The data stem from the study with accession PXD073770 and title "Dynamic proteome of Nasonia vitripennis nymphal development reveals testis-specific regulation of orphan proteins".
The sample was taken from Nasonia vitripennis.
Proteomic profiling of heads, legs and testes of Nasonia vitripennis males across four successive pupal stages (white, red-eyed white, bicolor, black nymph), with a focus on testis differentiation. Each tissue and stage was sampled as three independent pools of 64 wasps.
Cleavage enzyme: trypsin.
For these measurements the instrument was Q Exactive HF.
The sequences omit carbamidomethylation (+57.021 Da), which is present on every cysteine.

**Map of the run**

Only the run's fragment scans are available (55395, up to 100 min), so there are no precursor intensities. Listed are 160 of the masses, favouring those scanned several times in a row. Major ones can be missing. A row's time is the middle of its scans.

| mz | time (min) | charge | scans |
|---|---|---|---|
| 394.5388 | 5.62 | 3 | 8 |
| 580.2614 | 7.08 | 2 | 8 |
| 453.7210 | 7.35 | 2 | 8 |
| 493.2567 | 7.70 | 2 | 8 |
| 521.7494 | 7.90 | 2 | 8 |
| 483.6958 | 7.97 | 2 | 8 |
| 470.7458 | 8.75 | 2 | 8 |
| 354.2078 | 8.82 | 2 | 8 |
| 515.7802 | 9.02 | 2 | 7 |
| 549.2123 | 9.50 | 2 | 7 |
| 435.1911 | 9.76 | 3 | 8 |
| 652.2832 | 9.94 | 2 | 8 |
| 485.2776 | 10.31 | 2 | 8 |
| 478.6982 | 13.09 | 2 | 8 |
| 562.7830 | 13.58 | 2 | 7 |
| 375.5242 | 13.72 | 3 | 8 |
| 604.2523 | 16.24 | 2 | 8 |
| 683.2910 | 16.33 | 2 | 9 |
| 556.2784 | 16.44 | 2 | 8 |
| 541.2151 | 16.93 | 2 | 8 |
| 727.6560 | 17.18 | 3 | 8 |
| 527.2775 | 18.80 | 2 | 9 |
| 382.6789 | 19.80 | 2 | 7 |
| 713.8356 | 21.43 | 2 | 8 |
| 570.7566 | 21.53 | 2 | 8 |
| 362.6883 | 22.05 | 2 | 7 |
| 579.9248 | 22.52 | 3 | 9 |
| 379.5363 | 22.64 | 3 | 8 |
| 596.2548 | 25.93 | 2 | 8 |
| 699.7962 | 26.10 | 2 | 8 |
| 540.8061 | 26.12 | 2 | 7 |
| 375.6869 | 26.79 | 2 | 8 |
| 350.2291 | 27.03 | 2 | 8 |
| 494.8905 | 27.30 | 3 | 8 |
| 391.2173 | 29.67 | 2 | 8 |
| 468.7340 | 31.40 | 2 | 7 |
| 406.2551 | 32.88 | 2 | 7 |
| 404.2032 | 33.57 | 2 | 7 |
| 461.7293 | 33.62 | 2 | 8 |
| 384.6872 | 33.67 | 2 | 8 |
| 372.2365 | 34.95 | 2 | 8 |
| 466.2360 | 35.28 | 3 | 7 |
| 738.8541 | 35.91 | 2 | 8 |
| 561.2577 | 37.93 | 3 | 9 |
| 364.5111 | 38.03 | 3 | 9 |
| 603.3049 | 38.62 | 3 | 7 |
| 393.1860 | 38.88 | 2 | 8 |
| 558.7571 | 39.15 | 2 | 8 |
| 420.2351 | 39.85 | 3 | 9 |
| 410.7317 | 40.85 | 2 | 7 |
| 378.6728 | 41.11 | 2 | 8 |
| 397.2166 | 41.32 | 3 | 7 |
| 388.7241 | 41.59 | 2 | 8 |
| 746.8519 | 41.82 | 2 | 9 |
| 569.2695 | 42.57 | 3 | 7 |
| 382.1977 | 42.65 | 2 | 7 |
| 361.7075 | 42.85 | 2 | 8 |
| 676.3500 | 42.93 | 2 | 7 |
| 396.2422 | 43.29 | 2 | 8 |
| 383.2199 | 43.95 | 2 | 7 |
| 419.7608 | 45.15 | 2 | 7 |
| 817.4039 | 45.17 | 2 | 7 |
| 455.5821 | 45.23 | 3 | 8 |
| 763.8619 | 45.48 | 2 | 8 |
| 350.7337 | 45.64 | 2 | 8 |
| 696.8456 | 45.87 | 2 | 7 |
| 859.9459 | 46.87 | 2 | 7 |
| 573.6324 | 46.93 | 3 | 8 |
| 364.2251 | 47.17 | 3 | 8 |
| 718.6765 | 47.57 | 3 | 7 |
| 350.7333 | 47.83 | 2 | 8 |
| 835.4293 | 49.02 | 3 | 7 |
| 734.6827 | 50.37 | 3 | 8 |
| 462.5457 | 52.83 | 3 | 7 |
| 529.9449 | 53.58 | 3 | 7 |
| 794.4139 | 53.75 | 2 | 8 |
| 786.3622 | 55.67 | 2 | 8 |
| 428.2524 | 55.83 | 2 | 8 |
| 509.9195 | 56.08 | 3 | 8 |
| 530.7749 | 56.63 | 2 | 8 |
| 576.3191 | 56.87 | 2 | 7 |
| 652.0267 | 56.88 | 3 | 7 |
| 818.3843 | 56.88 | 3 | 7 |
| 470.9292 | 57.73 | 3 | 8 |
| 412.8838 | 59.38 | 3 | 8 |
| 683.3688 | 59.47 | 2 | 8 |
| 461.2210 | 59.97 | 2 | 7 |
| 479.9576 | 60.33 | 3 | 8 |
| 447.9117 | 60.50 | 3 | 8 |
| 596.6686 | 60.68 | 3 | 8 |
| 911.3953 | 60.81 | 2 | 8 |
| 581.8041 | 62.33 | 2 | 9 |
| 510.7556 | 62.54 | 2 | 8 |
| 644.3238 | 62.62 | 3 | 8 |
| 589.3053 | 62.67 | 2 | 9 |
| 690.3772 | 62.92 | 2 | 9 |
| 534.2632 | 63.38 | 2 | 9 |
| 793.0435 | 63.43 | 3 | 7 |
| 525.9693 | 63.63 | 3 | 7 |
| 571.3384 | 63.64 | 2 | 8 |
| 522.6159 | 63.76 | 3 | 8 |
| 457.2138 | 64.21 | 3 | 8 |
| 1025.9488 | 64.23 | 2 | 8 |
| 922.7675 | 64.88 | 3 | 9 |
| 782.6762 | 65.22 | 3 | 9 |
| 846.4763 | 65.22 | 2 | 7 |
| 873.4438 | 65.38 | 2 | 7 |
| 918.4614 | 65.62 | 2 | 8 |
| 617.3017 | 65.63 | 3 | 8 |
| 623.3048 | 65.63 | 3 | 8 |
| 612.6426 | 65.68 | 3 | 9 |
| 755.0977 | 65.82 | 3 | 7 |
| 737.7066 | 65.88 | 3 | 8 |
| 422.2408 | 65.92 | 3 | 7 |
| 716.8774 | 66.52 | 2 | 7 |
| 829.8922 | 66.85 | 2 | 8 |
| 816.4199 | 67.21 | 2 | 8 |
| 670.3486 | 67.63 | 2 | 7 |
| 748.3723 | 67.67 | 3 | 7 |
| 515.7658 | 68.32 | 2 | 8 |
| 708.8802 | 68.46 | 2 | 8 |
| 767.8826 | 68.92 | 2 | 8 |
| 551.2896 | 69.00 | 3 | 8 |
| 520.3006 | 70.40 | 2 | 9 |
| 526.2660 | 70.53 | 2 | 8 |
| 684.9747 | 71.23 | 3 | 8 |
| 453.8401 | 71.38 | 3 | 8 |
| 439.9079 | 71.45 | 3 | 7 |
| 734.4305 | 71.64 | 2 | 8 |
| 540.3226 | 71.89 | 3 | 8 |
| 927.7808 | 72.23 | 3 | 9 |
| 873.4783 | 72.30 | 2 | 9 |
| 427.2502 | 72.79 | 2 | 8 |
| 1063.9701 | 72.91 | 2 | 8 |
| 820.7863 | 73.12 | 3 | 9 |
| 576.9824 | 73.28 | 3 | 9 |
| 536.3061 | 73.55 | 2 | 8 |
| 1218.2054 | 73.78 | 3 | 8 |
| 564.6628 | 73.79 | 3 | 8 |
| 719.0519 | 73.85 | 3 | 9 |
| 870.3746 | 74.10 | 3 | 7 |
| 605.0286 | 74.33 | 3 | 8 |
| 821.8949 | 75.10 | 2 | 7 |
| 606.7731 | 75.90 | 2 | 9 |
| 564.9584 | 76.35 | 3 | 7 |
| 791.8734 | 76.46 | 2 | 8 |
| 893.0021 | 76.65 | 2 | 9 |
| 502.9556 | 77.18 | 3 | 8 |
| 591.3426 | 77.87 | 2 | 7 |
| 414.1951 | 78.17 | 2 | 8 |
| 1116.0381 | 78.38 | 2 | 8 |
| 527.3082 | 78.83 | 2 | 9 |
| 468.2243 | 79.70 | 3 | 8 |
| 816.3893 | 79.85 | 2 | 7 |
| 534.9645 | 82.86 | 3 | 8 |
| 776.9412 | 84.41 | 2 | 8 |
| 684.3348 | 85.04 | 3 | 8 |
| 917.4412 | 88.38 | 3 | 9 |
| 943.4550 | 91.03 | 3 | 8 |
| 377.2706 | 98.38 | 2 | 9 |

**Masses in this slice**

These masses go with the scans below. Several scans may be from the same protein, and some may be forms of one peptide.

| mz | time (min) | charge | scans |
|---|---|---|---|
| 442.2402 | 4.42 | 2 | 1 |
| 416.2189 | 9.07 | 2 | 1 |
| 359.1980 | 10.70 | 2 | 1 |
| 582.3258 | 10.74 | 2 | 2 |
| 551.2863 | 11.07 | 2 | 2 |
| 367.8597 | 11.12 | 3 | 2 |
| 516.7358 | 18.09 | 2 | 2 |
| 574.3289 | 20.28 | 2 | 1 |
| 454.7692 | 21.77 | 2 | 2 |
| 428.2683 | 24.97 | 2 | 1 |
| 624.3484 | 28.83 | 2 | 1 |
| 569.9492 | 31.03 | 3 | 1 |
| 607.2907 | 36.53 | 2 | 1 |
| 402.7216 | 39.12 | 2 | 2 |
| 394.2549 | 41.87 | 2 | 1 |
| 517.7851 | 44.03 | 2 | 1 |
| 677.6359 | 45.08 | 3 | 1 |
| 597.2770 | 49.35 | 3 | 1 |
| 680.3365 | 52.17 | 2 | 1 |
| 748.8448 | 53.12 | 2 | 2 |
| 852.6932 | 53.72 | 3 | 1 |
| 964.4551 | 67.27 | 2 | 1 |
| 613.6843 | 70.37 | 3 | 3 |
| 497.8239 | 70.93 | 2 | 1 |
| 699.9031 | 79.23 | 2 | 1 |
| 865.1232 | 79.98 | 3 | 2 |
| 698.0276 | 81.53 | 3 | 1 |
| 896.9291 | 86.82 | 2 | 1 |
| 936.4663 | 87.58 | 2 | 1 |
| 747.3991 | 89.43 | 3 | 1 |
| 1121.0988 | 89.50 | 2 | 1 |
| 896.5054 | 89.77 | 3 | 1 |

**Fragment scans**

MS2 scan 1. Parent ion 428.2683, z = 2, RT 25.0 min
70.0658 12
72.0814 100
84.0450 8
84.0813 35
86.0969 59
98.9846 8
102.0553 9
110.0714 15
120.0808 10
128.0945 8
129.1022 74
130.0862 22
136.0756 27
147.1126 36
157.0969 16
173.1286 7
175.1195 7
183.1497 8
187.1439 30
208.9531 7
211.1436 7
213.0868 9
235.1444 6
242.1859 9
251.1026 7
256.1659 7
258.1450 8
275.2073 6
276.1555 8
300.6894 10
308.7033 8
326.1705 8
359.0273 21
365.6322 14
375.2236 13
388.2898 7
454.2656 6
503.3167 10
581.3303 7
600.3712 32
Proposed sequence: VGVPDLKK
ID confidence: high
Source protein: acetyl-CoA C-acyltransferase (100115579, A0A7M7GBC1)
Ion assignments: {"70.0658": "immonium P", "72.0814": "immonium V", "84.0813": "immonium K-NH3", "86.0969": "immonium L/I", "129.1022": "a2", "130.0862": "y1-NH3", "147.1126": "y1", "157.0969": "b2", "213.0868": "internal PD", "242.1859": "internal LK", "256.1659": "b3", "275.2073": "y2", "300.6894": "y5 2+", "326.1705": "internal PDL", "388.2898": "y3", "454.2656": "internal PDLK", "503.3167": "y4", "581.3303": "b6", "600.3712": "y5"}

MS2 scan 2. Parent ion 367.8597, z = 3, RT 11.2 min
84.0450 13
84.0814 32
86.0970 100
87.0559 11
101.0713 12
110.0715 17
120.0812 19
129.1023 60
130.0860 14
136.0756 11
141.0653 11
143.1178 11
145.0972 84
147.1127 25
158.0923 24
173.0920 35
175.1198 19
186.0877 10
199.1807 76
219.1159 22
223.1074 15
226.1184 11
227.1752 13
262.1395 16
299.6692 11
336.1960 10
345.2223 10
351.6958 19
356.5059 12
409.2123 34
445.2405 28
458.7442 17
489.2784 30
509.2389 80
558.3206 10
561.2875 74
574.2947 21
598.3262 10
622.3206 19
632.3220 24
Proposed sequence: NAVDKDNGIR
ID confidence: high
Source protein: acetyl-CoA C-acyltransferase (100115579, A0A7M7GBC1)
Ion assignments: {"84.0814": "immonium K-NH3", "86.0970": "immonium L/I", "87.0559": "a1", "158.0923": "a2", "175.1198": "y1", "186.0877": "b2", "345.2223": "y3", "351.6958": "y6 2+", "409.2123": "y7 2+", "458.7442": "y8 2+", "574.2947": "y5"}

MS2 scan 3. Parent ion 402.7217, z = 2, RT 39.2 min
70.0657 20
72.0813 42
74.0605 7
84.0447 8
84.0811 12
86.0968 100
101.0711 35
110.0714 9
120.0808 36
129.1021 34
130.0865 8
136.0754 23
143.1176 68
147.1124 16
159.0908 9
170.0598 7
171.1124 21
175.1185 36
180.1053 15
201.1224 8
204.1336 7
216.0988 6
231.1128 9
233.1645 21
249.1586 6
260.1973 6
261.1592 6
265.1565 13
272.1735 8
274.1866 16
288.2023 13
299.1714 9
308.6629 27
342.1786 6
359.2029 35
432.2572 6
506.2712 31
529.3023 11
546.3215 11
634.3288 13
Proposed sequence: KM[+15.9949]IGSPR
ID confidence: very low
Source protein: Ras-associating domain-containing protein (100116246, A0A7M7G232), if the peptide is right
Ion assignments: {"70.0657": "immonium P", "84.0811": "immonium K-NH3", "86.0968": "immonium L/I", "175.1185": "y1", "265.1565": "y5 2+", "272.1735": "y2", "342.1786": "y3-NH3", "359.2029": "y3", "529.3023": "y5"}

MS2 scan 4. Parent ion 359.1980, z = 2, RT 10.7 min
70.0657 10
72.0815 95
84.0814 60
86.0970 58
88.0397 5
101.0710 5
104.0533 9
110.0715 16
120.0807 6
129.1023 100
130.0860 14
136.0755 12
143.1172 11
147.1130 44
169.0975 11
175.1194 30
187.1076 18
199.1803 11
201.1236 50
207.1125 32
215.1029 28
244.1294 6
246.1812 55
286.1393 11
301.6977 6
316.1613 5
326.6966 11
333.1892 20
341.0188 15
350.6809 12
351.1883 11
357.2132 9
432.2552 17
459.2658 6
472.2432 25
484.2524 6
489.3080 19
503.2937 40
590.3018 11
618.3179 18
Proposed sequence: VDAVASR
ID confidence: high
Source protein: Charged multivesicular body protein 1b (100115037, A0A7M7LMV2)
Ion assignments: {"72.0815": "immonium V", "88.0397": "immonium D", "175.1194": "y1", "187.1076": "a2", "215.1029": "b2", "286.1393": "b3", "316.1613": "y3-NH3", "333.1892": "y3", "350.6809": "parent-NH3 2+", "432.2552": "y4", "503.2937": "y5", "618.3179": "y6"}

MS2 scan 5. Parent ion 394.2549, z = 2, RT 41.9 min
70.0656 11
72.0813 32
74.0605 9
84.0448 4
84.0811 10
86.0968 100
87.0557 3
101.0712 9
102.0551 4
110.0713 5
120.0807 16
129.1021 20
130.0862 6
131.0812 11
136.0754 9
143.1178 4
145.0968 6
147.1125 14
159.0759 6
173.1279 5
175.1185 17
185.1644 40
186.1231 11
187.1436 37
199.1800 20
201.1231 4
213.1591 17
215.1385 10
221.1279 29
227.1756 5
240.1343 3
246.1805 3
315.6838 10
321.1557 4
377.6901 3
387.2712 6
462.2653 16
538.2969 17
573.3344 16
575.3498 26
Proposed sequence: VLISSLR
ID confidence: fairly high
Source protein: UDP-glucose:glycoprotein glucosyltransferase (A0A7M7ITY8)
Ion assignments: {"72.0813": "immonium V", "86.0968": "immonium L/I", "173.1279": "internal IS-CO", "175.1185": "y1", "185.1644": "a2", "199.1800": "internal LI-CO", "201.1231": "internal IS", "213.1591": "b2", "227.1756": "internal LI", "462.2653": "y4", "575.3498": "y5"}

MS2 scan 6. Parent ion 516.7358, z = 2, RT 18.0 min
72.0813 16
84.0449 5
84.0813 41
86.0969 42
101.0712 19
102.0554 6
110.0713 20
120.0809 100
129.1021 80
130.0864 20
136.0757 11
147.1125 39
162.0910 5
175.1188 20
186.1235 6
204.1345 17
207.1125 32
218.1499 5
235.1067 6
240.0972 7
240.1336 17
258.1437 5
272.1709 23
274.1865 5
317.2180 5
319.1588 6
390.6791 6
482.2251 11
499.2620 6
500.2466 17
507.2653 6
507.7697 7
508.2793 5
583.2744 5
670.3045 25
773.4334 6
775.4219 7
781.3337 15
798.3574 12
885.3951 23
Proposed sequence: FSQSTYGDK
ID confidence: high
Source protein: UDP-glucose:glycoprotein glucosyltransferase (A0A7M7ITY8)
Ion assignments: {"84.0449": "immonium Q-NH3", "84.0813": "immonium K-NH3", "101.0712": "immonium Q", "120.0809": "immonium F", "129.1021": "y1-H2O", "130.0864": "y1-NH3", "136.0757": "immonium Y", "147.1125": "y1", "207.1125": "a2", "235.1067": "b2", "319.1588": "y3", "390.6791": "y7-H2O 2+", "482.2251": "y4", "583.2744": "y5", "670.3045": "y6", "781.3337": "y7-NH3", "798.3574": "y7", "885.3951": "y8"}

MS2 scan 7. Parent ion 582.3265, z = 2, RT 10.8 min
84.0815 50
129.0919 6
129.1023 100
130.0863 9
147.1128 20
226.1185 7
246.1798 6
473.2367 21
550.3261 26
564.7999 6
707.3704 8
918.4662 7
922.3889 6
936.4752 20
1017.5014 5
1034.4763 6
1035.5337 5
Proposed sequence: KVTQSM[+15.9949]AGVVK
ID confidence: high
Source protein: Charged multivesicular body protein 1b (100115037, A0A7M7LMV2)
Ion assignments: {"84.0815": "immonium K-NH3", "129.1023": "y1-H2O", "130.0863": "y1-NH3", "147.1128": "y1", "246.1798": "y2", "550.3261": "parent-CH4SO 2+", "707.3704": "y7", "918.4662": "b9", "936.4752": "y9"}

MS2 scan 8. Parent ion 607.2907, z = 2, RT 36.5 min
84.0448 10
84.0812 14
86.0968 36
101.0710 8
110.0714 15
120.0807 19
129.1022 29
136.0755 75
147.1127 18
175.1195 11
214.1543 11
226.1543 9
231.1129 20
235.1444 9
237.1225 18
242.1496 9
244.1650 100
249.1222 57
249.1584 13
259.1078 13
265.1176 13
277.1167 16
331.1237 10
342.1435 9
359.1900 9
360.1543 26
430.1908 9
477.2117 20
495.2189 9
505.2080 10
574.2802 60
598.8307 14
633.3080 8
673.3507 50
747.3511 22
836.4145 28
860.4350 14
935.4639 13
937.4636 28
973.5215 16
Proposed sequence: EFTYVSQDPK
ID confidence: high
Source protein: acetyl-CoA C-acyltransferase (100115579, A0A7M7GBC1)
Ion assignments: {"84.0448": "immonium E-H2O", "84.0812": "immonium K-NH3", "101.0710": "immonium Q", "120.0807": "immonium F", "129.1022": "y1-H2O", "136.0755": "immonium Y", "147.1127": "y1", "226.1543": "y2-H2O", "237.1225": "internal TY-CO", "244.1650": "y2", "249.1222": "a2", "259.1078": "b2-H2O", "265.1176": "internal TY", "277.1167": "b2", "331.1237": "internal SQD", "359.1900": "y3", "360.1543": "b3-H2O", "430.1908": "internal VSQD", "574.2802": "y5", "673.3507": "y6", "836.4145": "y7", "937.4636": "y8"}
Likely interfering peptide: QLLINTYGHR, charge 2, m/z 607.84; its peaks: y1 175.1195, b2 242.1496, y5 633.3080, y6 747.3511, y7 860.4350, y8 973.5215

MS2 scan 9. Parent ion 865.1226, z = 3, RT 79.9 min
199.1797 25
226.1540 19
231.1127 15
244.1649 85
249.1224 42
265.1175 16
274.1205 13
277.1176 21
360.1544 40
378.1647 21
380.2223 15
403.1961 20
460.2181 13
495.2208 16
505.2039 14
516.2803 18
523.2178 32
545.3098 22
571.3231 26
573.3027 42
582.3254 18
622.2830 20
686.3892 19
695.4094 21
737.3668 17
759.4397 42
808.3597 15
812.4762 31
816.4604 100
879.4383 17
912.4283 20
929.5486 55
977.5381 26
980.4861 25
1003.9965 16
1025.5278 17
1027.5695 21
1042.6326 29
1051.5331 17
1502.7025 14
Proposed sequence: EFTYVSQDPKDQLLLGPAYAIPK
ID confidence: fairly high
Source protein: acetyl-CoA C-acyltransferase (100115579, A0A7M7GBC1)
Ion assignments: {"226.1540": "y2-H2O", "244.1649": "y2", "249.1224": "a2", "265.1175": "internal TY", "277.1176": "b2", "360.1544": "b3-H2O", "378.1647": "b3", "380.2223": "y7 2+", "403.1961": "internal PAYA", "516.2803": "internal PAYAI", "523.2178": "b4-H2O", "582.3254": "internal PKDQL", "622.2830": "b5-H2O", "695.4094": "internal PKDQLL", "759.4397": "y7", "812.4762": "y15 2+", "816.4604": "y8", "929.5486": "y9", "977.5381": "y18 2+", "1042.6326": "y10"}

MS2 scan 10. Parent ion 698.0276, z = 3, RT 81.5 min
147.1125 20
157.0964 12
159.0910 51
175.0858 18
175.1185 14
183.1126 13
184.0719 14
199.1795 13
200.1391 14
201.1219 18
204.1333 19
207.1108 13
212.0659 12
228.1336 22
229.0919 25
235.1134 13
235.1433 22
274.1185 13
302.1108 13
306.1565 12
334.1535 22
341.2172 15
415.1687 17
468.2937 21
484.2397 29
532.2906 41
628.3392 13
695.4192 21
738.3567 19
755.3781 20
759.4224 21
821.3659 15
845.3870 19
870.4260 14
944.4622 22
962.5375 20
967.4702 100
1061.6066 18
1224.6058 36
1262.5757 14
Proposed sequence: NNWLNLIGSLPTDTDYKK
ID confidence: fairly high
Source protein: UDP-glucose:glycoprotein glucosyltransferase (A0A7M7ITY8)
Ion assignments: {"147.1125": "y1", "159.0910": "immonium W", "183.1126": "internal SL-H2O", "200.1391": "internal LN-CO", "201.1219": "internal SL", "212.0659": "b2-NH3", "228.1336": "internal LN", "229.0919": "b2", "341.2172": "internal LNL", "415.1687": "b3", "484.2397": "y8 2+", "738.3567": "b6-NH3", "755.3781": "b6", "870.4260": "y7", "967.4702": "y8", "1224.6058": "y11"}

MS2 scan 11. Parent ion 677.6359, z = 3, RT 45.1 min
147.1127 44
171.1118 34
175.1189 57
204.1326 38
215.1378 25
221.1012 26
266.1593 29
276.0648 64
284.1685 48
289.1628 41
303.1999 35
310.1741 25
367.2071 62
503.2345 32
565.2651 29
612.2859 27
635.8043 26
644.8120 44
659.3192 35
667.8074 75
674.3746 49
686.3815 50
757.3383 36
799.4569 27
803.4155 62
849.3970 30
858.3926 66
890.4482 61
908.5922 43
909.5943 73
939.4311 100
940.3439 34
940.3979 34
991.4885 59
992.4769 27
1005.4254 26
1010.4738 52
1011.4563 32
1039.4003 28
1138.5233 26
Proposed sequence: DCYEDKEVTSEELEVGK picked at isotope +1
ID confidence: high
Source protein: 5'-nucleotidase domain-containing protein 1 (A0A7M7H2G7)
Ion assignments: {"147.1127": "y1", "204.1326": "y2", "276.0648": "b2", "303.1999": "y3", "674.3746": "y6", "803.4155": "y7", "890.4482": "y8", "940.3439": "b7", "991.4885": "y9", "1039.4003": "b8"}

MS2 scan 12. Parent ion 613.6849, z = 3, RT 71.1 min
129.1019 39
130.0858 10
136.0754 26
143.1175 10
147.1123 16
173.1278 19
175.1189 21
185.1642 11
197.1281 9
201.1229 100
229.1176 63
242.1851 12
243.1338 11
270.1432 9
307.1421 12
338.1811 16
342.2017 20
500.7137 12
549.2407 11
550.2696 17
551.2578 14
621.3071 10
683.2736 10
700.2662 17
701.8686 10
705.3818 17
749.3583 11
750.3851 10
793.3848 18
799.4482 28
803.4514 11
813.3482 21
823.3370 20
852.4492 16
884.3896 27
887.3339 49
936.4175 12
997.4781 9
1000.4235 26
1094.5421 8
Proposed sequence: LKVPPPINQFTQTLDK
ID confidence: fairly high
Source protein: 60S ribosomal protein L7a (A0A7M6UVP5)
Ion assignments: {"129.1019": "y1-H2O", "130.0858": "y1-NH3", "147.1123": "y1", "242.1851": "b2", "705.3818": "y6", "799.4482": "y14 2+", "852.4492": "y7", "1094.5421": "y9"}

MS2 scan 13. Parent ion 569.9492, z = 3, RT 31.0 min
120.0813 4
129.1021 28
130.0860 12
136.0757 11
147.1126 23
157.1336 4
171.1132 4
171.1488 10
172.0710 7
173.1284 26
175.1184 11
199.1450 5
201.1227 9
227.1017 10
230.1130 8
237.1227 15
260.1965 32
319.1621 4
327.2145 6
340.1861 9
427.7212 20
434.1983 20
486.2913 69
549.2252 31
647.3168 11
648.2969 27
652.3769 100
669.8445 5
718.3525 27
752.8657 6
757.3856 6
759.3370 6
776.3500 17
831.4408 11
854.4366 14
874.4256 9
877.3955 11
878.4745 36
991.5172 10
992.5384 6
Proposed sequence: KTCSAVALTQVDSGDR
ID confidence: high
Source protein: 60S ribosomal protein L7a (A0A7M6UVP5)
Ion assignments: {"175.1184": "y1", "434.1983": "y4", "549.2252": "y5", "647.3168": "b6", "648.2969": "y6", "718.3525": "b7", "776.3500": "y7", "831.4408": "b8", "877.3955": "y8"}

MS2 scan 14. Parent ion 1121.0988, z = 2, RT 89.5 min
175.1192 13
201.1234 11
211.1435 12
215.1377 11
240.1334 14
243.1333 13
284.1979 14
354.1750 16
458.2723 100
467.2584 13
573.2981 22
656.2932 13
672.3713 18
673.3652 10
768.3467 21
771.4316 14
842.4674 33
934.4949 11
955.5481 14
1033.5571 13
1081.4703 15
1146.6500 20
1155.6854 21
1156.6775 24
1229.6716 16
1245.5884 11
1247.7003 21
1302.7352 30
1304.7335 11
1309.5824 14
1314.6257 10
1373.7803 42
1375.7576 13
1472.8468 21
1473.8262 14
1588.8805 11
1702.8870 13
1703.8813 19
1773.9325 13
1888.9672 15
Proposed sequence: IPAANADDVAFSLIAVVDPVSR picked at isotope +1
ID confidence: high
Source protein: UDP-glucose:glycoprotein glucosyltransferase (A0A7M7ITY8)
Ion assignments: {"175.1192": "y1", "201.1234": "internal SL", "211.1435": "b2", "240.1334": "internal PAA", "284.1979": "internal IAV", "354.1750": "internal PAAN", "458.2723": "y4", "467.2584": "b5", "573.2981": "y5", "672.3713": "y6", "768.3467": "b8", "771.4316": "y7", "842.4674": "y8", "955.5481": "y9", "1155.6854": "y11", "1302.7352": "y12", "1373.7803": "y13", "1472.8468": "y14", "1702.8870": "y16", "1703.8813": "y16 13C", "1773.9325": "y17"}

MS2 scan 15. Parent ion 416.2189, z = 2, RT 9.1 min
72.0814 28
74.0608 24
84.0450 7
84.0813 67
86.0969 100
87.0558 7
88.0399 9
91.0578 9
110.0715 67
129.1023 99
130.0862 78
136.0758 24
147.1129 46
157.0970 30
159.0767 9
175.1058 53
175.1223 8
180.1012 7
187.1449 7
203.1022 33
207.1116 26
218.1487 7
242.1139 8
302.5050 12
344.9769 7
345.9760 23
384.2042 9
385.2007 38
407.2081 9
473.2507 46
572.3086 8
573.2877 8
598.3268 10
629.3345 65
Proposed sequence: TTGVSNPR
ID confidence: medium
Source protein: 5'-nucleotidase domain-containing protein 1 (A0A7M7H2G7), if the peptide is right
Ion assignments: {"72.0814": "immonium V", "74.0608": "a1", "87.0558": "immonium N", "175.1058": "a2", "175.1223": "y1", "203.1022": "b2", "242.1139": "b3-H2O", "407.2081": "parent-H2O 2+", "473.2507": "y4", "572.3086": "y5", "629.3345": "y6"}

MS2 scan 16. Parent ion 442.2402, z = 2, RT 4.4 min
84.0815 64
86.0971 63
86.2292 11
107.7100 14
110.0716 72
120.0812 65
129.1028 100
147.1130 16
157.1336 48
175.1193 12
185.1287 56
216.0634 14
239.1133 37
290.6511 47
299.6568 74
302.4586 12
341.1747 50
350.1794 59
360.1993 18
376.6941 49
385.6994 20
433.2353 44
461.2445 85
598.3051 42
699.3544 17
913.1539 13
Proposed sequence: LATHTANR
ID confidence: high
Source protein: acetyl-CoA C-acyltransferase (100115579, A0A7M7GBC1)
Ion assignments: {"86.0971": "immonium L/I", "110.0716": "immonium H", "157.1336": "a2", "175.1193": "y1", "185.1287": "b2", "239.1133": "internal TH", "290.6511": "y5-H2O 2+", "299.6568": "y5 2+", "341.1747": "y6-H2O 2+", "350.1794": "y6 2+", "360.1993": "y3", "376.6941": "y7-H2O 2+", "385.6994": "y7 2+", "433.2353": "parent-H2O 2+", "461.2445": "y4", "598.3051": "y5", "699.3544": "y6"}

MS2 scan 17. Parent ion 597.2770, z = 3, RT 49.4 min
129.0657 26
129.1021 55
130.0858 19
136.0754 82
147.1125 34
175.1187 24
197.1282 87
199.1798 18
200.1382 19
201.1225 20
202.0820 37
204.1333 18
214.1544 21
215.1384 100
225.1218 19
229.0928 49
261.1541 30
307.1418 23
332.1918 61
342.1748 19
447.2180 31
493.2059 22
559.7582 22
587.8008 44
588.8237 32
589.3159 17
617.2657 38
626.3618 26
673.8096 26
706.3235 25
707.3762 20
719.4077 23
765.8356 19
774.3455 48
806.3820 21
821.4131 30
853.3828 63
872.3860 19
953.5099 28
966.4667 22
Proposed sequence: EISNLDCHNFIDAGGK
ID confidence: high
Source protein: UDP-glucose:glycoprotein glucosyltransferase (A0A7M7ITY8)
Ion assignments: {"129.1021": "y1-H2O", "130.0858": "y1-NH3", "147.1125": "y1", "204.1333": "y2", "215.1384": "a2", "225.1218": "b2-H2O", "261.1541": "y3", "332.1918": "y4", "447.2180": "y5", "559.7582": "y10 2+", "617.2657": "y11 2+", "673.8096": "y12 2+", "707.3762": "y7", "765.8356": "y14-NH3 2+", "774.3455": "y14 2+", "821.4131": "y8"}
Likely interfering peptide: NNIFNVADCK, charge 2, m/z 597.78; its peaks: b2 229.0928, y2 307.1418, b3 342.1748, y4 493.2059, y7 853.3828, y8 966.4667

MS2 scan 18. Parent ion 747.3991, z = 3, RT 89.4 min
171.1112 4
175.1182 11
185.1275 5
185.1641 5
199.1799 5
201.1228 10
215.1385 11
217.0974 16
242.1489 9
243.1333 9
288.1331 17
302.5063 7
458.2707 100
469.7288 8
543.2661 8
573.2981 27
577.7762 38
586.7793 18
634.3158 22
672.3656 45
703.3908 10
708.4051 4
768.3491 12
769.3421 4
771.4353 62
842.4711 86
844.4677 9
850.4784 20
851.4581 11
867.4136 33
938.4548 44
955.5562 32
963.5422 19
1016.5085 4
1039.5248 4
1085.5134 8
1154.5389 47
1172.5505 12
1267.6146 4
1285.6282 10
Proposed sequence: IPAANADDVAFSLIAVVDPVSR
ID confidence: high
Source protein: UDP-glucose:glycoprotein glucosyltransferase (A0A7M7ITY8)
Ion assignments: {"171.1112": "internal VA", "175.1182": "y1", "185.1275": "internal IA", "201.1228": "internal SL", "458.2707": "y4", "573.2981": "y5", "672.3656": "y6", "768.3491": "b8", "771.4353": "y7", "842.4711": "y8", "867.4136": "b9", "938.4548": "b10", "955.5562": "y9", "1085.5134": "b11", "1154.5389": "b12-H2O", "1172.5505": "b12", "1285.6282": "b13"}

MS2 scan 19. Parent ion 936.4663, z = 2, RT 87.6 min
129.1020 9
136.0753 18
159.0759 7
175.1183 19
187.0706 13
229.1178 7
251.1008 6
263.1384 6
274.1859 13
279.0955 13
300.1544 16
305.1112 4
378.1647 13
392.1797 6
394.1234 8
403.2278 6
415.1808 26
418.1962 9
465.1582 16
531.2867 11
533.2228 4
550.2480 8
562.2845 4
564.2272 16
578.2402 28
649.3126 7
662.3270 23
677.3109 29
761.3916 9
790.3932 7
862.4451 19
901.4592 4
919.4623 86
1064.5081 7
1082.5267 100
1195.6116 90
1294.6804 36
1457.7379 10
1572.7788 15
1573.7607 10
Proposed sequence: DAIDYVIYGTVMQEVR
ID confidence: high
Source protein: acetyl-CoA C-acyltransferase (100115579, A0A7M7GBC1)
Ion assignments: {"136.0753": "immonium Y", "159.0759": "a2", "175.1183": "y1", "187.0706": "b2", "229.1178": "internal ID", "251.1008": "internal DY-CO", "263.1384": "internal YV", "274.1859": "y2", "279.0955": "internal DY", "300.1544": "b3", "378.1647": "internal DYV", "392.1797": "internal IDY", "403.2278": "y3", "415.1808": "b4", "531.2867": "y4", "550.2480": "a5", "578.2402": "b5", "649.3126": "a6", "662.3270": "y5", "677.3109": "b6", "761.3916": "y6", "790.3932": "b7", "862.4451": "y7", "901.4592": "y8-H2O", "919.4623": "y8", "1064.5081": "y9-H2O", "1082.5267": "y9", "1195.6116": "y10", "1294.6804": "y11", "1457.7379": "y12", "1572.7788": "y13"}

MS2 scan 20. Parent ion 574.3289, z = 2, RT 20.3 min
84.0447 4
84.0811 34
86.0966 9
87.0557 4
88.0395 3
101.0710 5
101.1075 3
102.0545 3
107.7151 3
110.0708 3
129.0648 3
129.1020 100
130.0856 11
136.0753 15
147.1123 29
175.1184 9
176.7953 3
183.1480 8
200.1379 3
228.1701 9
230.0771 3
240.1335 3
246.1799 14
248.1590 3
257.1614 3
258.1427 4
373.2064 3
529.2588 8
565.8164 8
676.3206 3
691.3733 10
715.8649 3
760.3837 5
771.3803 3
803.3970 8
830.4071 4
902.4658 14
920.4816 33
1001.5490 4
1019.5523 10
Relative to scan 7, the neutral mass is about 16.00 Da lighter. The peaks in common include that scan's y1 and y2. Moved by the same mass: scan 7's b9 to 902.4658, y7 to 691.3733, y9 to 920.4816.
Proposed sequence: KVTQSMAGVVK
ID confidence: high
Source protein: Charged multivesicular body protein 1b (100115037, A0A7M7LMV2)
Ion assignments: {"84.0447": "immonium Q-NH3", "84.0811": "immonium K-NH3", "101.0710": "immonium Q", "101.1075": "a1", "129.1020": "y1-H2O", "130.0856": "y1-NH3", "147.1123": "y1", "228.1701": "b2", "246.1799": "y2", "565.8164": "parent-NH3 2+", "691.3733": "y7", "803.3970": "b8", "902.4658": "b9", "920.4816": "y9", "1001.5490": "b10", "1019.5523": "y10"}

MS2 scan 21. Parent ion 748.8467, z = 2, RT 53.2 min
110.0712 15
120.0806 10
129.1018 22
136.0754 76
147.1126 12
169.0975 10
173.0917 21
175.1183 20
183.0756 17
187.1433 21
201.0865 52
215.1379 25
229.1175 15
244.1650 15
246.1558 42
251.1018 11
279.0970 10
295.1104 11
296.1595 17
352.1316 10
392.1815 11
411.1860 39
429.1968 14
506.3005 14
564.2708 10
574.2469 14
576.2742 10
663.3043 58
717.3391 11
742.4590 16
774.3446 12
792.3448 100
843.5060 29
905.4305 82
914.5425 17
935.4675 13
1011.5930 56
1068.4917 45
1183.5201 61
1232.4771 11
Proposed sequence: EALDYLESNTDAR
ID confidence: high
Source protein: UDP-glucose:glycoprotein glucosyltransferase (A0A7M7ITY8)
Ion assignments: {"136.0754": "immonium Y", "173.0917": "a2", "175.1183": "y1", "183.0756": "b2-H2O", "201.0865": "b2", "229.1175": "internal LD", "246.1558": "y2", "251.1018": "internal DY-CO", "279.0970": "internal DY", "296.1595": "b3-H2O", "392.1815": "internal LDY", "411.1860": "b4-H2O", "429.1968": "b4", "574.2469": "b5-H2O", "576.2742": "y5", "663.3043": "y6", "792.3448": "y7", "905.4305": "y8", "1068.4917": "y9", "1183.5201": "y10"}

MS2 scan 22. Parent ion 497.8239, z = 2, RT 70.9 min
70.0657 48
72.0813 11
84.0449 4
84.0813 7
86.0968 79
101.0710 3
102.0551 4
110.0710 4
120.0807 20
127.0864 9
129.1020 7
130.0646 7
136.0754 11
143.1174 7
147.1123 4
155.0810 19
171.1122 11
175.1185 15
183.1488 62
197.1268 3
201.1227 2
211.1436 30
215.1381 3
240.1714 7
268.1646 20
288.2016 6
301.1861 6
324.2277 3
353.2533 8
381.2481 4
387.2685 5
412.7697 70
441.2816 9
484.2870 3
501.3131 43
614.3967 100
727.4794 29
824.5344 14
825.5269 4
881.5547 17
Proposed sequence: LGPILNVLR
ID confidence: high
Source protein: UDP-glucose:glycoprotein glucosyltransferase (A0A7M7ITY8)
Ion assignments: {"70.0657": "immonium P", "72.0813": "immonium V", "86.0968": "immonium L/I", "127.0864": "internal GP-CO", "143.1174": "a2", "155.0810": "internal GP", "171.1122": "b2", "175.1185": "y1", "183.1488": "internal PI-CO", "211.1436": "internal PI", "240.1714": "a3", "268.1646": "b3", "288.2016": "y2", "324.2277": "internal PIL", "353.2533": "a4", "381.2481": "b4", "387.2685": "y3", "412.7697": "y7 2+", "441.2816": "y8 2+", "484.2870": "y4-NH3", "501.3131": "y4", "614.3967": "y5", "727.4794": "y6", "824.5344": "y7", "881.5547": "y8"}

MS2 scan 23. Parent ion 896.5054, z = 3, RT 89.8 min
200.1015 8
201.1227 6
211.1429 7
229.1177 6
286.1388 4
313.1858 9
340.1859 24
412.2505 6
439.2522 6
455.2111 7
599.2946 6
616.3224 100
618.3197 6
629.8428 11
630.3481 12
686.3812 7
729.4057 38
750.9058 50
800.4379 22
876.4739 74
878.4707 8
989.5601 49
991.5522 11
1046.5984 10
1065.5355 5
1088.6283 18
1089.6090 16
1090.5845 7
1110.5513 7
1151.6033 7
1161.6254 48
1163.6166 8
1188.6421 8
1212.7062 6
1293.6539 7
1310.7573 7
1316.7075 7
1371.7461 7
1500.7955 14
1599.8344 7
Proposed sequence: AQLVVIAHDVDPIEVVLFLPALCR
ID confidence: high
Source protein: 60S ribosomal protein L7a (A0A7M6UVP5)
Ion assignments: {"200.1015": "b2", "201.1227": "internal EV-CO", "211.1429": "internal PI", "229.1177": "internal EV", "313.1858": "b3", "340.1859": "internal PIE", "412.2505": "b4", "439.2522": "internal PIEV", "455.2111": "internal DPIE", "599.2946": "y5-NH3", "616.3224": "y5", "629.8428": "b12 2+", "630.3481": "b12 2+ 13C", "686.3812": "b13 2+", "729.4057": "y6", "750.9058": "b14 2+", "800.4379": "b15 2+", "876.4739": "y7", "989.5601": "y8", "1046.5984": "b10", "1088.6283": "y9", "1161.6254": "b11", "1371.7461": "b13", "1500.7955": "b14"}

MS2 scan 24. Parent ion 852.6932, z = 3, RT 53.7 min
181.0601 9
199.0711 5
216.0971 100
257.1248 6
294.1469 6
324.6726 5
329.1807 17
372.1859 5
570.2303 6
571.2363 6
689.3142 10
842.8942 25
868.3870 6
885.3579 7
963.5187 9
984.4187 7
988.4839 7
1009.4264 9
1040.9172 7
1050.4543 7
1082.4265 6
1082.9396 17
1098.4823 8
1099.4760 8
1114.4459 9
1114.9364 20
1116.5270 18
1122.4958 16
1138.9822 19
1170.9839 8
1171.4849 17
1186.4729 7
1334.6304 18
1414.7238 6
Proposed sequence: SQLFDDDEYEKSDVTDDM[+15.9949]IM[+15.9949]K
ID confidence: fairly high
Source protein: UDP-glucose:glycoprotein glucosyltransferase (A0A7M7ITY8)
Ion assignments: {"199.0711": "b2-NH3", "216.0971": "b2", "294.1469": "y2", "329.1807": "b3", "868.3870": "y14 2+", "885.3579": "y7", "984.4187": "y8", "1040.9172": "y17 2+", "1082.4265": "y9-NH3", "1099.4760": "y9", "1114.4459": "y18 2+", "1122.4958": "y10-CH4SO", "1138.9822": "y19-CH4SO 2+", "1170.9839": "y19 2+", "1171.4849": "y19 2+ 13C", "1186.4729": "y10"}

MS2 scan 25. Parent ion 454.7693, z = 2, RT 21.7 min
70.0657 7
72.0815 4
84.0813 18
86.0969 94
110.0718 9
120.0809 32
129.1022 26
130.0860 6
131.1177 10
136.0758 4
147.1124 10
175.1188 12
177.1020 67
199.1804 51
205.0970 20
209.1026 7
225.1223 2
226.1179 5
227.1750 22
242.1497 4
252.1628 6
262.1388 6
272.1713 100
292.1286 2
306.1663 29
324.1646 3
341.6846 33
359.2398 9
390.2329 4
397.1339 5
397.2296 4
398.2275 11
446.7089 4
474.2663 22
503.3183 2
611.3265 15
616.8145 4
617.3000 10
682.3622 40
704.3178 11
Proposed sequence: LIAHDLAR
ID confidence: high
Source protein: acetyl-CoA C-acyltransferase (100115579, A0A7M7GBC1)
Ion assignments: {"86.0969": "immonium L/I", "110.0718": "immonium H", "175.1188": "y1", "199.1804": "a2", "209.1026": "internal AH", "227.1750": "b2", "306.1663": "y5 2+", "341.6846": "y6 2+", "359.2398": "y3", "398.2275": "y7 2+", "474.2663": "y4", "611.3265": "y5", "682.3622": "y6"}

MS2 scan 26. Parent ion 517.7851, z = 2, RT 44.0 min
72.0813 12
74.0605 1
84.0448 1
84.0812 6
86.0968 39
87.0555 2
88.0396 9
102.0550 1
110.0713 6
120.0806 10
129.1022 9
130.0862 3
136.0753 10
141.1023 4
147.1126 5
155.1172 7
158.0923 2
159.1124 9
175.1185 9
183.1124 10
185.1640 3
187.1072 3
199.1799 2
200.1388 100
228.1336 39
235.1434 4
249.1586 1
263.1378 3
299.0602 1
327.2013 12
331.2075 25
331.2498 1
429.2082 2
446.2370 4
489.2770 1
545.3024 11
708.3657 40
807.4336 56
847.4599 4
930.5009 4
Proposed sequence: NIVYVDGVR
ID confidence: high
Source protein: acetyl-CoA C-acyltransferase (100115579, A0A7M7GBC1)
Ion assignments: {"72.0813": "immonium V", "86.0968": "immonium L/I", "87.0555": "a1", "88.0396": "immonium D", "136.0753": "immonium Y", "158.0923": "y1-NH3", "175.1185": "y1", "200.1388": "a2", "228.1336": "b2", "235.1434": "internal VY-CO", "263.1378": "internal VY", "327.2013": "b3", "331.2075": "y3", "429.2082": "y4-NH3", "446.2370": "y4", "545.3024": "y5", "708.3657": "y6", "807.4336": "y7"}

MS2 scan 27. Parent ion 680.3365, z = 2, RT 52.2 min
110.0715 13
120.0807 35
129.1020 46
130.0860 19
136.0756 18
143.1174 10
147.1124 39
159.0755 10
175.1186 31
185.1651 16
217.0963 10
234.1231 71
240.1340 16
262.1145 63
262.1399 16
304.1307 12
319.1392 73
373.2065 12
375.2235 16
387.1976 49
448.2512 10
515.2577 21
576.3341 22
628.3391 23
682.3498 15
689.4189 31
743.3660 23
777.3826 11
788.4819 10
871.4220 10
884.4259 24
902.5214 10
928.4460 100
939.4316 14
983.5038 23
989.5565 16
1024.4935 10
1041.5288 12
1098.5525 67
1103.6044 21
Proposed sequence: NFGIGQDIQPDR
ID confidence: high
Source protein: 60S ribosomal protein L7a (A0A7M6UVP5)
Ion assignments: {"120.0807": "immonium F", "175.1186": "y1", "234.1231": "a2", "262.1145": "b2", "319.1392": "b3", "387.1976": "y3", "515.2577": "y4", "628.3391": "y5", "743.3660": "y6", "871.4220": "y7", "928.4460": "y8", "1024.4935": "y9-NH3", "1041.5288": "y9", "1098.5525": "y10"}
Likely interfering peptide: ASVNSNVITASLGK, charge 2, m/z 680.88; its peaks: y1 147.1124, b2 159.0755, y6 576.3341, y7 689.4189, y8 788.4819, y10 989.5565, y11 1103.6044

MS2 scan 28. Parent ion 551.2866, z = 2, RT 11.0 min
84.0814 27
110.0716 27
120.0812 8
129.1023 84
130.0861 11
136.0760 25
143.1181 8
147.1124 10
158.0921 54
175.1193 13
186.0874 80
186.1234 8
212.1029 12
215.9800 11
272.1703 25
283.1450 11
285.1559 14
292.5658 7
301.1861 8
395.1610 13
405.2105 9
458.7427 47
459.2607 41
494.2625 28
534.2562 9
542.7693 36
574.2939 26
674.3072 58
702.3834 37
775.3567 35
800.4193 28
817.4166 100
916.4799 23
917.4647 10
Same neutral mass as scan 2, at another charge and at about the same time. Recurring here: scan 2's b2, y1, y5 and y8 2+.
Proposed sequence: NAVDKDNGIR
ID confidence: high
Source protein: acetyl-CoA C-acyltransferase (100115579, A0A7M7GBC1)
Ion assignments: {"84.0814": "immonium K-NH3", "158.0921": "a2", "175.1193": "y1", "186.0874": "b2", "285.1559": "b3", "458.7427": "y8 2+", "459.2607": "y4", "494.2625": "y9 2+", "542.7693": "parent-NH3 2+", "574.2939": "y5", "702.3834": "y6", "817.4166": "y7", "916.4799": "y8"}

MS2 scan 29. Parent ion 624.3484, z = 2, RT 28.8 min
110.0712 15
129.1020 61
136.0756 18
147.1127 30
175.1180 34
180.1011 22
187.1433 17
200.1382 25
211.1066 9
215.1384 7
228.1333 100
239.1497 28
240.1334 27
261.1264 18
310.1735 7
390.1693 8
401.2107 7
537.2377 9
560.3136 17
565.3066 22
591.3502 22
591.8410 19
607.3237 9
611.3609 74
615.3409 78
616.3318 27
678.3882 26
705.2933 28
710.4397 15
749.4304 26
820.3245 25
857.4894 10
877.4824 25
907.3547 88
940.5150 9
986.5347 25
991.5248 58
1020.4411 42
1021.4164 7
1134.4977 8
Proposed sequence: QKNQALNYLR
ID confidence: high
Source protein: Charged multivesicular body protein 1b (100115037, A0A7M7LMV2)
Ion assignments: {"136.0756": "immonium Y", "175.1180": "y1", "239.1497": "b2-H2O", "240.1334": "b2-NH3", "560.3136": "y9 2+", "565.3066": "y4", "615.3409": "parent-H2O 2+", "678.3882": "y5", "749.4304": "y6", "877.4824": "y7", "991.5248": "y8"}
Likely interfering peptide: LM[+15.9949]EFVPPNKR, charge 2, m/z 623.83; its peaks: b2 261.1264, b3 390.1693, b4 537.2377, y5 611.3609, y7 857.4894, y8 986.5347

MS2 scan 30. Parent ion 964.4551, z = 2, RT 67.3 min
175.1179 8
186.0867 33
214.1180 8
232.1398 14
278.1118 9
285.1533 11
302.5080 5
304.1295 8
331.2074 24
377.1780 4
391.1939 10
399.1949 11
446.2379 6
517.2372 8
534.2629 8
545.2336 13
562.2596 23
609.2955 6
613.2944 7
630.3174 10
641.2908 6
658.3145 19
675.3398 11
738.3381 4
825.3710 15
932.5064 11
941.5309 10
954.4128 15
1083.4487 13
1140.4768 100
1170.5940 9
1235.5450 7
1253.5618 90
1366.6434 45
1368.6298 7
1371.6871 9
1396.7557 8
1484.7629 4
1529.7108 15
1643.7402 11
Proposed sequence: ANVNYILGEESEYDVGR
ID confidence: high
Source protein: UDP-glucose:glycoprotein glucosyltransferase (A0A7M7ITY8)
Ion assignments: {"175.1179": "y1", "186.0867": "b2", "214.1180": "internal NV", "232.1398": "y2", "278.1118": "internal NY", "285.1533": "b3", "331.2074": "y3", "377.1780": "internal VNY", "391.1939": "internal NYI", "399.1949": "b4", "446.2379": "y4", "534.2629": "a5", "545.2336": "b5-NH3", "562.2596": "b5", "609.2955": "y5", "658.3145": "b6-NH3", "675.3398": "b6", "738.3381": "y6", "825.3710": "y7", "954.4128": "y8", "1083.4487": "y9", "1140.4768": "y10", "1235.5450": "y11-H2O", "1253.5618": "y11", "1366.6434": "y12", "1529.7108": "y13", "1643.7402": "y14"}

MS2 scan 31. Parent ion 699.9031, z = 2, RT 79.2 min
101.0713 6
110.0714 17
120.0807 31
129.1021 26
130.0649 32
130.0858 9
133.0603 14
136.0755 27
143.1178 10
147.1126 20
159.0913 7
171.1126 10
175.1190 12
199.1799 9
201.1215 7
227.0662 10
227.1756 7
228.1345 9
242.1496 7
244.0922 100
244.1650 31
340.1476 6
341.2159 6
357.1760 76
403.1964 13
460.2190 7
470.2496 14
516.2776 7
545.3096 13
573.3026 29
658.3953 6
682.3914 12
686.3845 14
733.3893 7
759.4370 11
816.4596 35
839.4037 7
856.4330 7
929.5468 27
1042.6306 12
Compared with scan 9, the neutral mass is about 1194.55 Da lighter. Shared peaks include that scan's y2, y7, y8, y9 and y10.
Proposed sequence: DQLLLGPAYAIPK
ID confidence: high
Source protein: acetyl-CoA C-acyltransferase (100115579, A0A7M7GBC1)
Ion assignments: {"101.0713": "immonium Q", "129.1021": "y1-H2O", "130.0858": "y1-NH3", "136.0755": "immonium Y", "143.1178": "internal LG-CO", "147.1126": "y1", "171.1126": "internal LG", "199.1799": "internal LL-CO", "227.0662": "b2-NH3", "227.1756": "internal LL", "242.1496": "internal QL", "244.0922": "b2", "244.1650": "y2", "340.1476": "b3-NH3", "357.1760": "b3", "403.1964": "internal PAYA", "516.2776": "internal PAYAI", "759.4370": "y7", "816.4596": "y8", "929.5468": "y9", "1042.6306": "y10"}

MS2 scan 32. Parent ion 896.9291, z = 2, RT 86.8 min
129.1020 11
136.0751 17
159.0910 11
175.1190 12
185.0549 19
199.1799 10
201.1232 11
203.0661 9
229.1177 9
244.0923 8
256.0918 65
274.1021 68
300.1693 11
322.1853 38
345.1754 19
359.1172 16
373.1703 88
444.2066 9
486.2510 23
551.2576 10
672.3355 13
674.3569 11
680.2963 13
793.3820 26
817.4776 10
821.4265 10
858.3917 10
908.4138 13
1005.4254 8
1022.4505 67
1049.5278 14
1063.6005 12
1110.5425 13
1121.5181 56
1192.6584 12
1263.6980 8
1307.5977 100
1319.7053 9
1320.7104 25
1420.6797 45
Proposed sequence: DSAVIWVNDIENDFR
ID confidence: high
Source protein: UDP-glucose:glycoprotein glucosyltransferase (A0A7M7ITY8)
Ion assignments: {"159.0910": "immonium W", "175.1190": "y1", "185.0549": "b2-H2O", "201.1232": "internal DI-CO", "203.0661": "b2", "229.1177": "internal DI", "244.0923": "internal EN", "256.0918": "b3-H2O", "274.1021": "b3", "300.1693": "internal IW", "322.1853": "y2", "345.1754": "a4", "359.1172": "internal END", "373.1703": "b4", "486.2510": "b5", "551.2576": "y4", "672.3355": "b6", "680.2963": "y5", "793.3820": "y6", "908.4138": "y7", "1005.4254": "y8-NH3", "1022.4505": "y8", "1121.5181": "y9", "1307.5977": "y10", "1420.6797": "y11"}

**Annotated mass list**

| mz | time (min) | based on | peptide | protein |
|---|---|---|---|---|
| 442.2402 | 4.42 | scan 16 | LATHTANR | acetyl-CoA C-acyltransferase (A0A7M7GBC1) |
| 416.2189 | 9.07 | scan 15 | TTGVSNPR (uncertain) | 5'-nucleotidase domain-containing protein 1 (A0A7M7H2G7), if the peptide is right |
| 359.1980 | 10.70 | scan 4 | VDAVASR | Charged multivesicular body protein 1b (A0A7M7LMV2) |
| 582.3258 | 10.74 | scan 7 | KVTQSM[+15.9949]AGVVK | Charged multivesicular body protein 1b (A0A7M7LMV2) |
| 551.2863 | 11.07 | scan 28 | NAVDKDNGIR | acetyl-CoA C-acyltransferase (A0A7M7GBC1) |
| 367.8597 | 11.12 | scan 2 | NAVDKDNGIR | acetyl-CoA C-acyltransferase (A0A7M7GBC1) |
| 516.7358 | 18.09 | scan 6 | FSQSTYGDK | UDP-glucose:glycoprotein glucosyltransferase (A0A7M7ITY8) |
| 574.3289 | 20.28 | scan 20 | KVTQSMAGVVK | Charged multivesicular body protein 1b (A0A7M7LMV2) |
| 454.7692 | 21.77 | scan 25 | LIAHDLAR | acetyl-CoA C-acyltransferase (A0A7M7GBC1) |
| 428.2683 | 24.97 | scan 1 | VGVPDLKK | acetyl-CoA C-acyltransferase (A0A7M7GBC1) |
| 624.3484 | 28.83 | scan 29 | QKNQALNYLR | Charged multivesicular body protein 1b (A0A7M7LMV2) |
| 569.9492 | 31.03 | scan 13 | KTCSAVALTQVDSGDR | 60S ribosomal protein L7a (A0A7M6UVP5) |
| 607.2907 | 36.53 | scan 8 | EFTYVSQDPK | acetyl-CoA C-acyltransferase (A0A7M7GBC1) |
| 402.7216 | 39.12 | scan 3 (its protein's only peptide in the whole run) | KM[+15.9949]IGSPR (only a guess) | Ras-associating domain-containing protein (A0A7M7G232), if the peptide is right (rests on one peptide) |
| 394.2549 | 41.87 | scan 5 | VLISSLR | UDP-glucose:glycoprotein glucosyltransferase (A0A7M7ITY8) |
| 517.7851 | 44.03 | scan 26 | NIVYVDGVR | acetyl-CoA C-acyltransferase (A0A7M7GBC1) |
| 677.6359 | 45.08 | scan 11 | DCYEDKEVTSEELEVGK picked at isotope +1 | 5'-nucleotidase domain-containing protein 1 (A0A7M7H2G7) |
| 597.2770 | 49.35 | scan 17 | EISNLDCHNFIDAGGK | UDP-glucose:glycoprotein glucosyltransferase (A0A7M7ITY8) |
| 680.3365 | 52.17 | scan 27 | NFGIGQDIQPDR | 60S ribosomal protein L7a (A0A7M6UVP5) |
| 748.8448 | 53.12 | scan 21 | EALDYLESNTDAR | UDP-glucose:glycoprotein glucosyltransferase (A0A7M7ITY8) |
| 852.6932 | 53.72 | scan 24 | SQLFDDDEYEKSDVTDDM[+15.9949]IM[+15.9949]K | UDP-glucose:glycoprotein glucosyltransferase (A0A7M7ITY8) |
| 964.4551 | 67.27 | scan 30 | ANVNYILGEESEYDVGR | UDP-glucose:glycoprotein glucosyltransferase (A0A7M7ITY8) |
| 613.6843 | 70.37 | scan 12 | LKVPPPINQFTQTLDK | 60S ribosomal protein L7a (A0A7M6UVP5) |
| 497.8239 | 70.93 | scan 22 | LGPILNVLR | UDP-glucose:glycoprotein glucosyltransferase (A0A7M7ITY8) |
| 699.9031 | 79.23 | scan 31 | DQLLLGPAYAIPK | acetyl-CoA C-acyltransferase (A0A7M7GBC1) |
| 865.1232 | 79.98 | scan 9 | EFTYVSQDPKDQLLLGPAYAIPK | acetyl-CoA C-acyltransferase (A0A7M7GBC1) |
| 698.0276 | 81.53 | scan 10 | NNWLNLIGSLPTDTDYKK | UDP-glucose:glycoprotein glucosyltransferase (A0A7M7ITY8) |
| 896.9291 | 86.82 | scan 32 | DSAVIWVNDIENDFR | UDP-glucose:glycoprotein glucosyltransferase (A0A7M7ITY8) |
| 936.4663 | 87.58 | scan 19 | DAIDYVIYGTVMQEVR | acetyl-CoA C-acyltransferase (A0A7M7GBC1) |
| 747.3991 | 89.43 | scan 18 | IPAANADDVAFSLIAVVDPVSR | UDP-glucose:glycoprotein glucosyltransferase (A0A7M7ITY8) |
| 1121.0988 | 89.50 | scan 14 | IPAANADDVAFSLIAVVDPVSR picked at isotope +1 | UDP-glucose:glycoprotein glucosyltransferase (A0A7M7ITY8) |
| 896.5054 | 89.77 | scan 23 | AQLVVIAHDVDPIEVVLFLPALCR | 60S ribosomal protein L7a (A0A7M6UVP5) |

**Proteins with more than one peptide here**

- Scans 1, 2, 8, 9, 16, 19, 25, 26, 28 and 31: 9 peptides of acetyl-CoA C-acyltransferase (100115579, A0A7M7GBC1). These scans cover residues 46-54, 67-74, 89-104, 267-276, 333-355, 403-410 and 431-438 of its 471 residues.
- Scans 4, 7, 20 and 29: 3 peptides of Charged multivesicular body protein 1b (100115037, A0A7M7LMV2). These scans cover residues 60-69, 74-80 and 89-99 of its 200 residues.
- Scans 5, 6, 10, 14, 17, 18, 21, 22, 24, 30 and 32: 10 peptides of UDP-glucose:glycoprotein glucosyltransferase (A0A7M7ITY8). These scans cover residues 123-138, 436-450, 580-596, 685-702, 750-762, 881-889, 897-917, 946-967, 972-980 and 1163-1169 of its 1519 residues.
- Scans 12, 13, 23 and 27: 4 peptides of 60S ribosomal protein L7a (A0A7M6UVP5). These scans cover residues 40-51, 76-91, 154-177 and 199-214 of its 268 residues.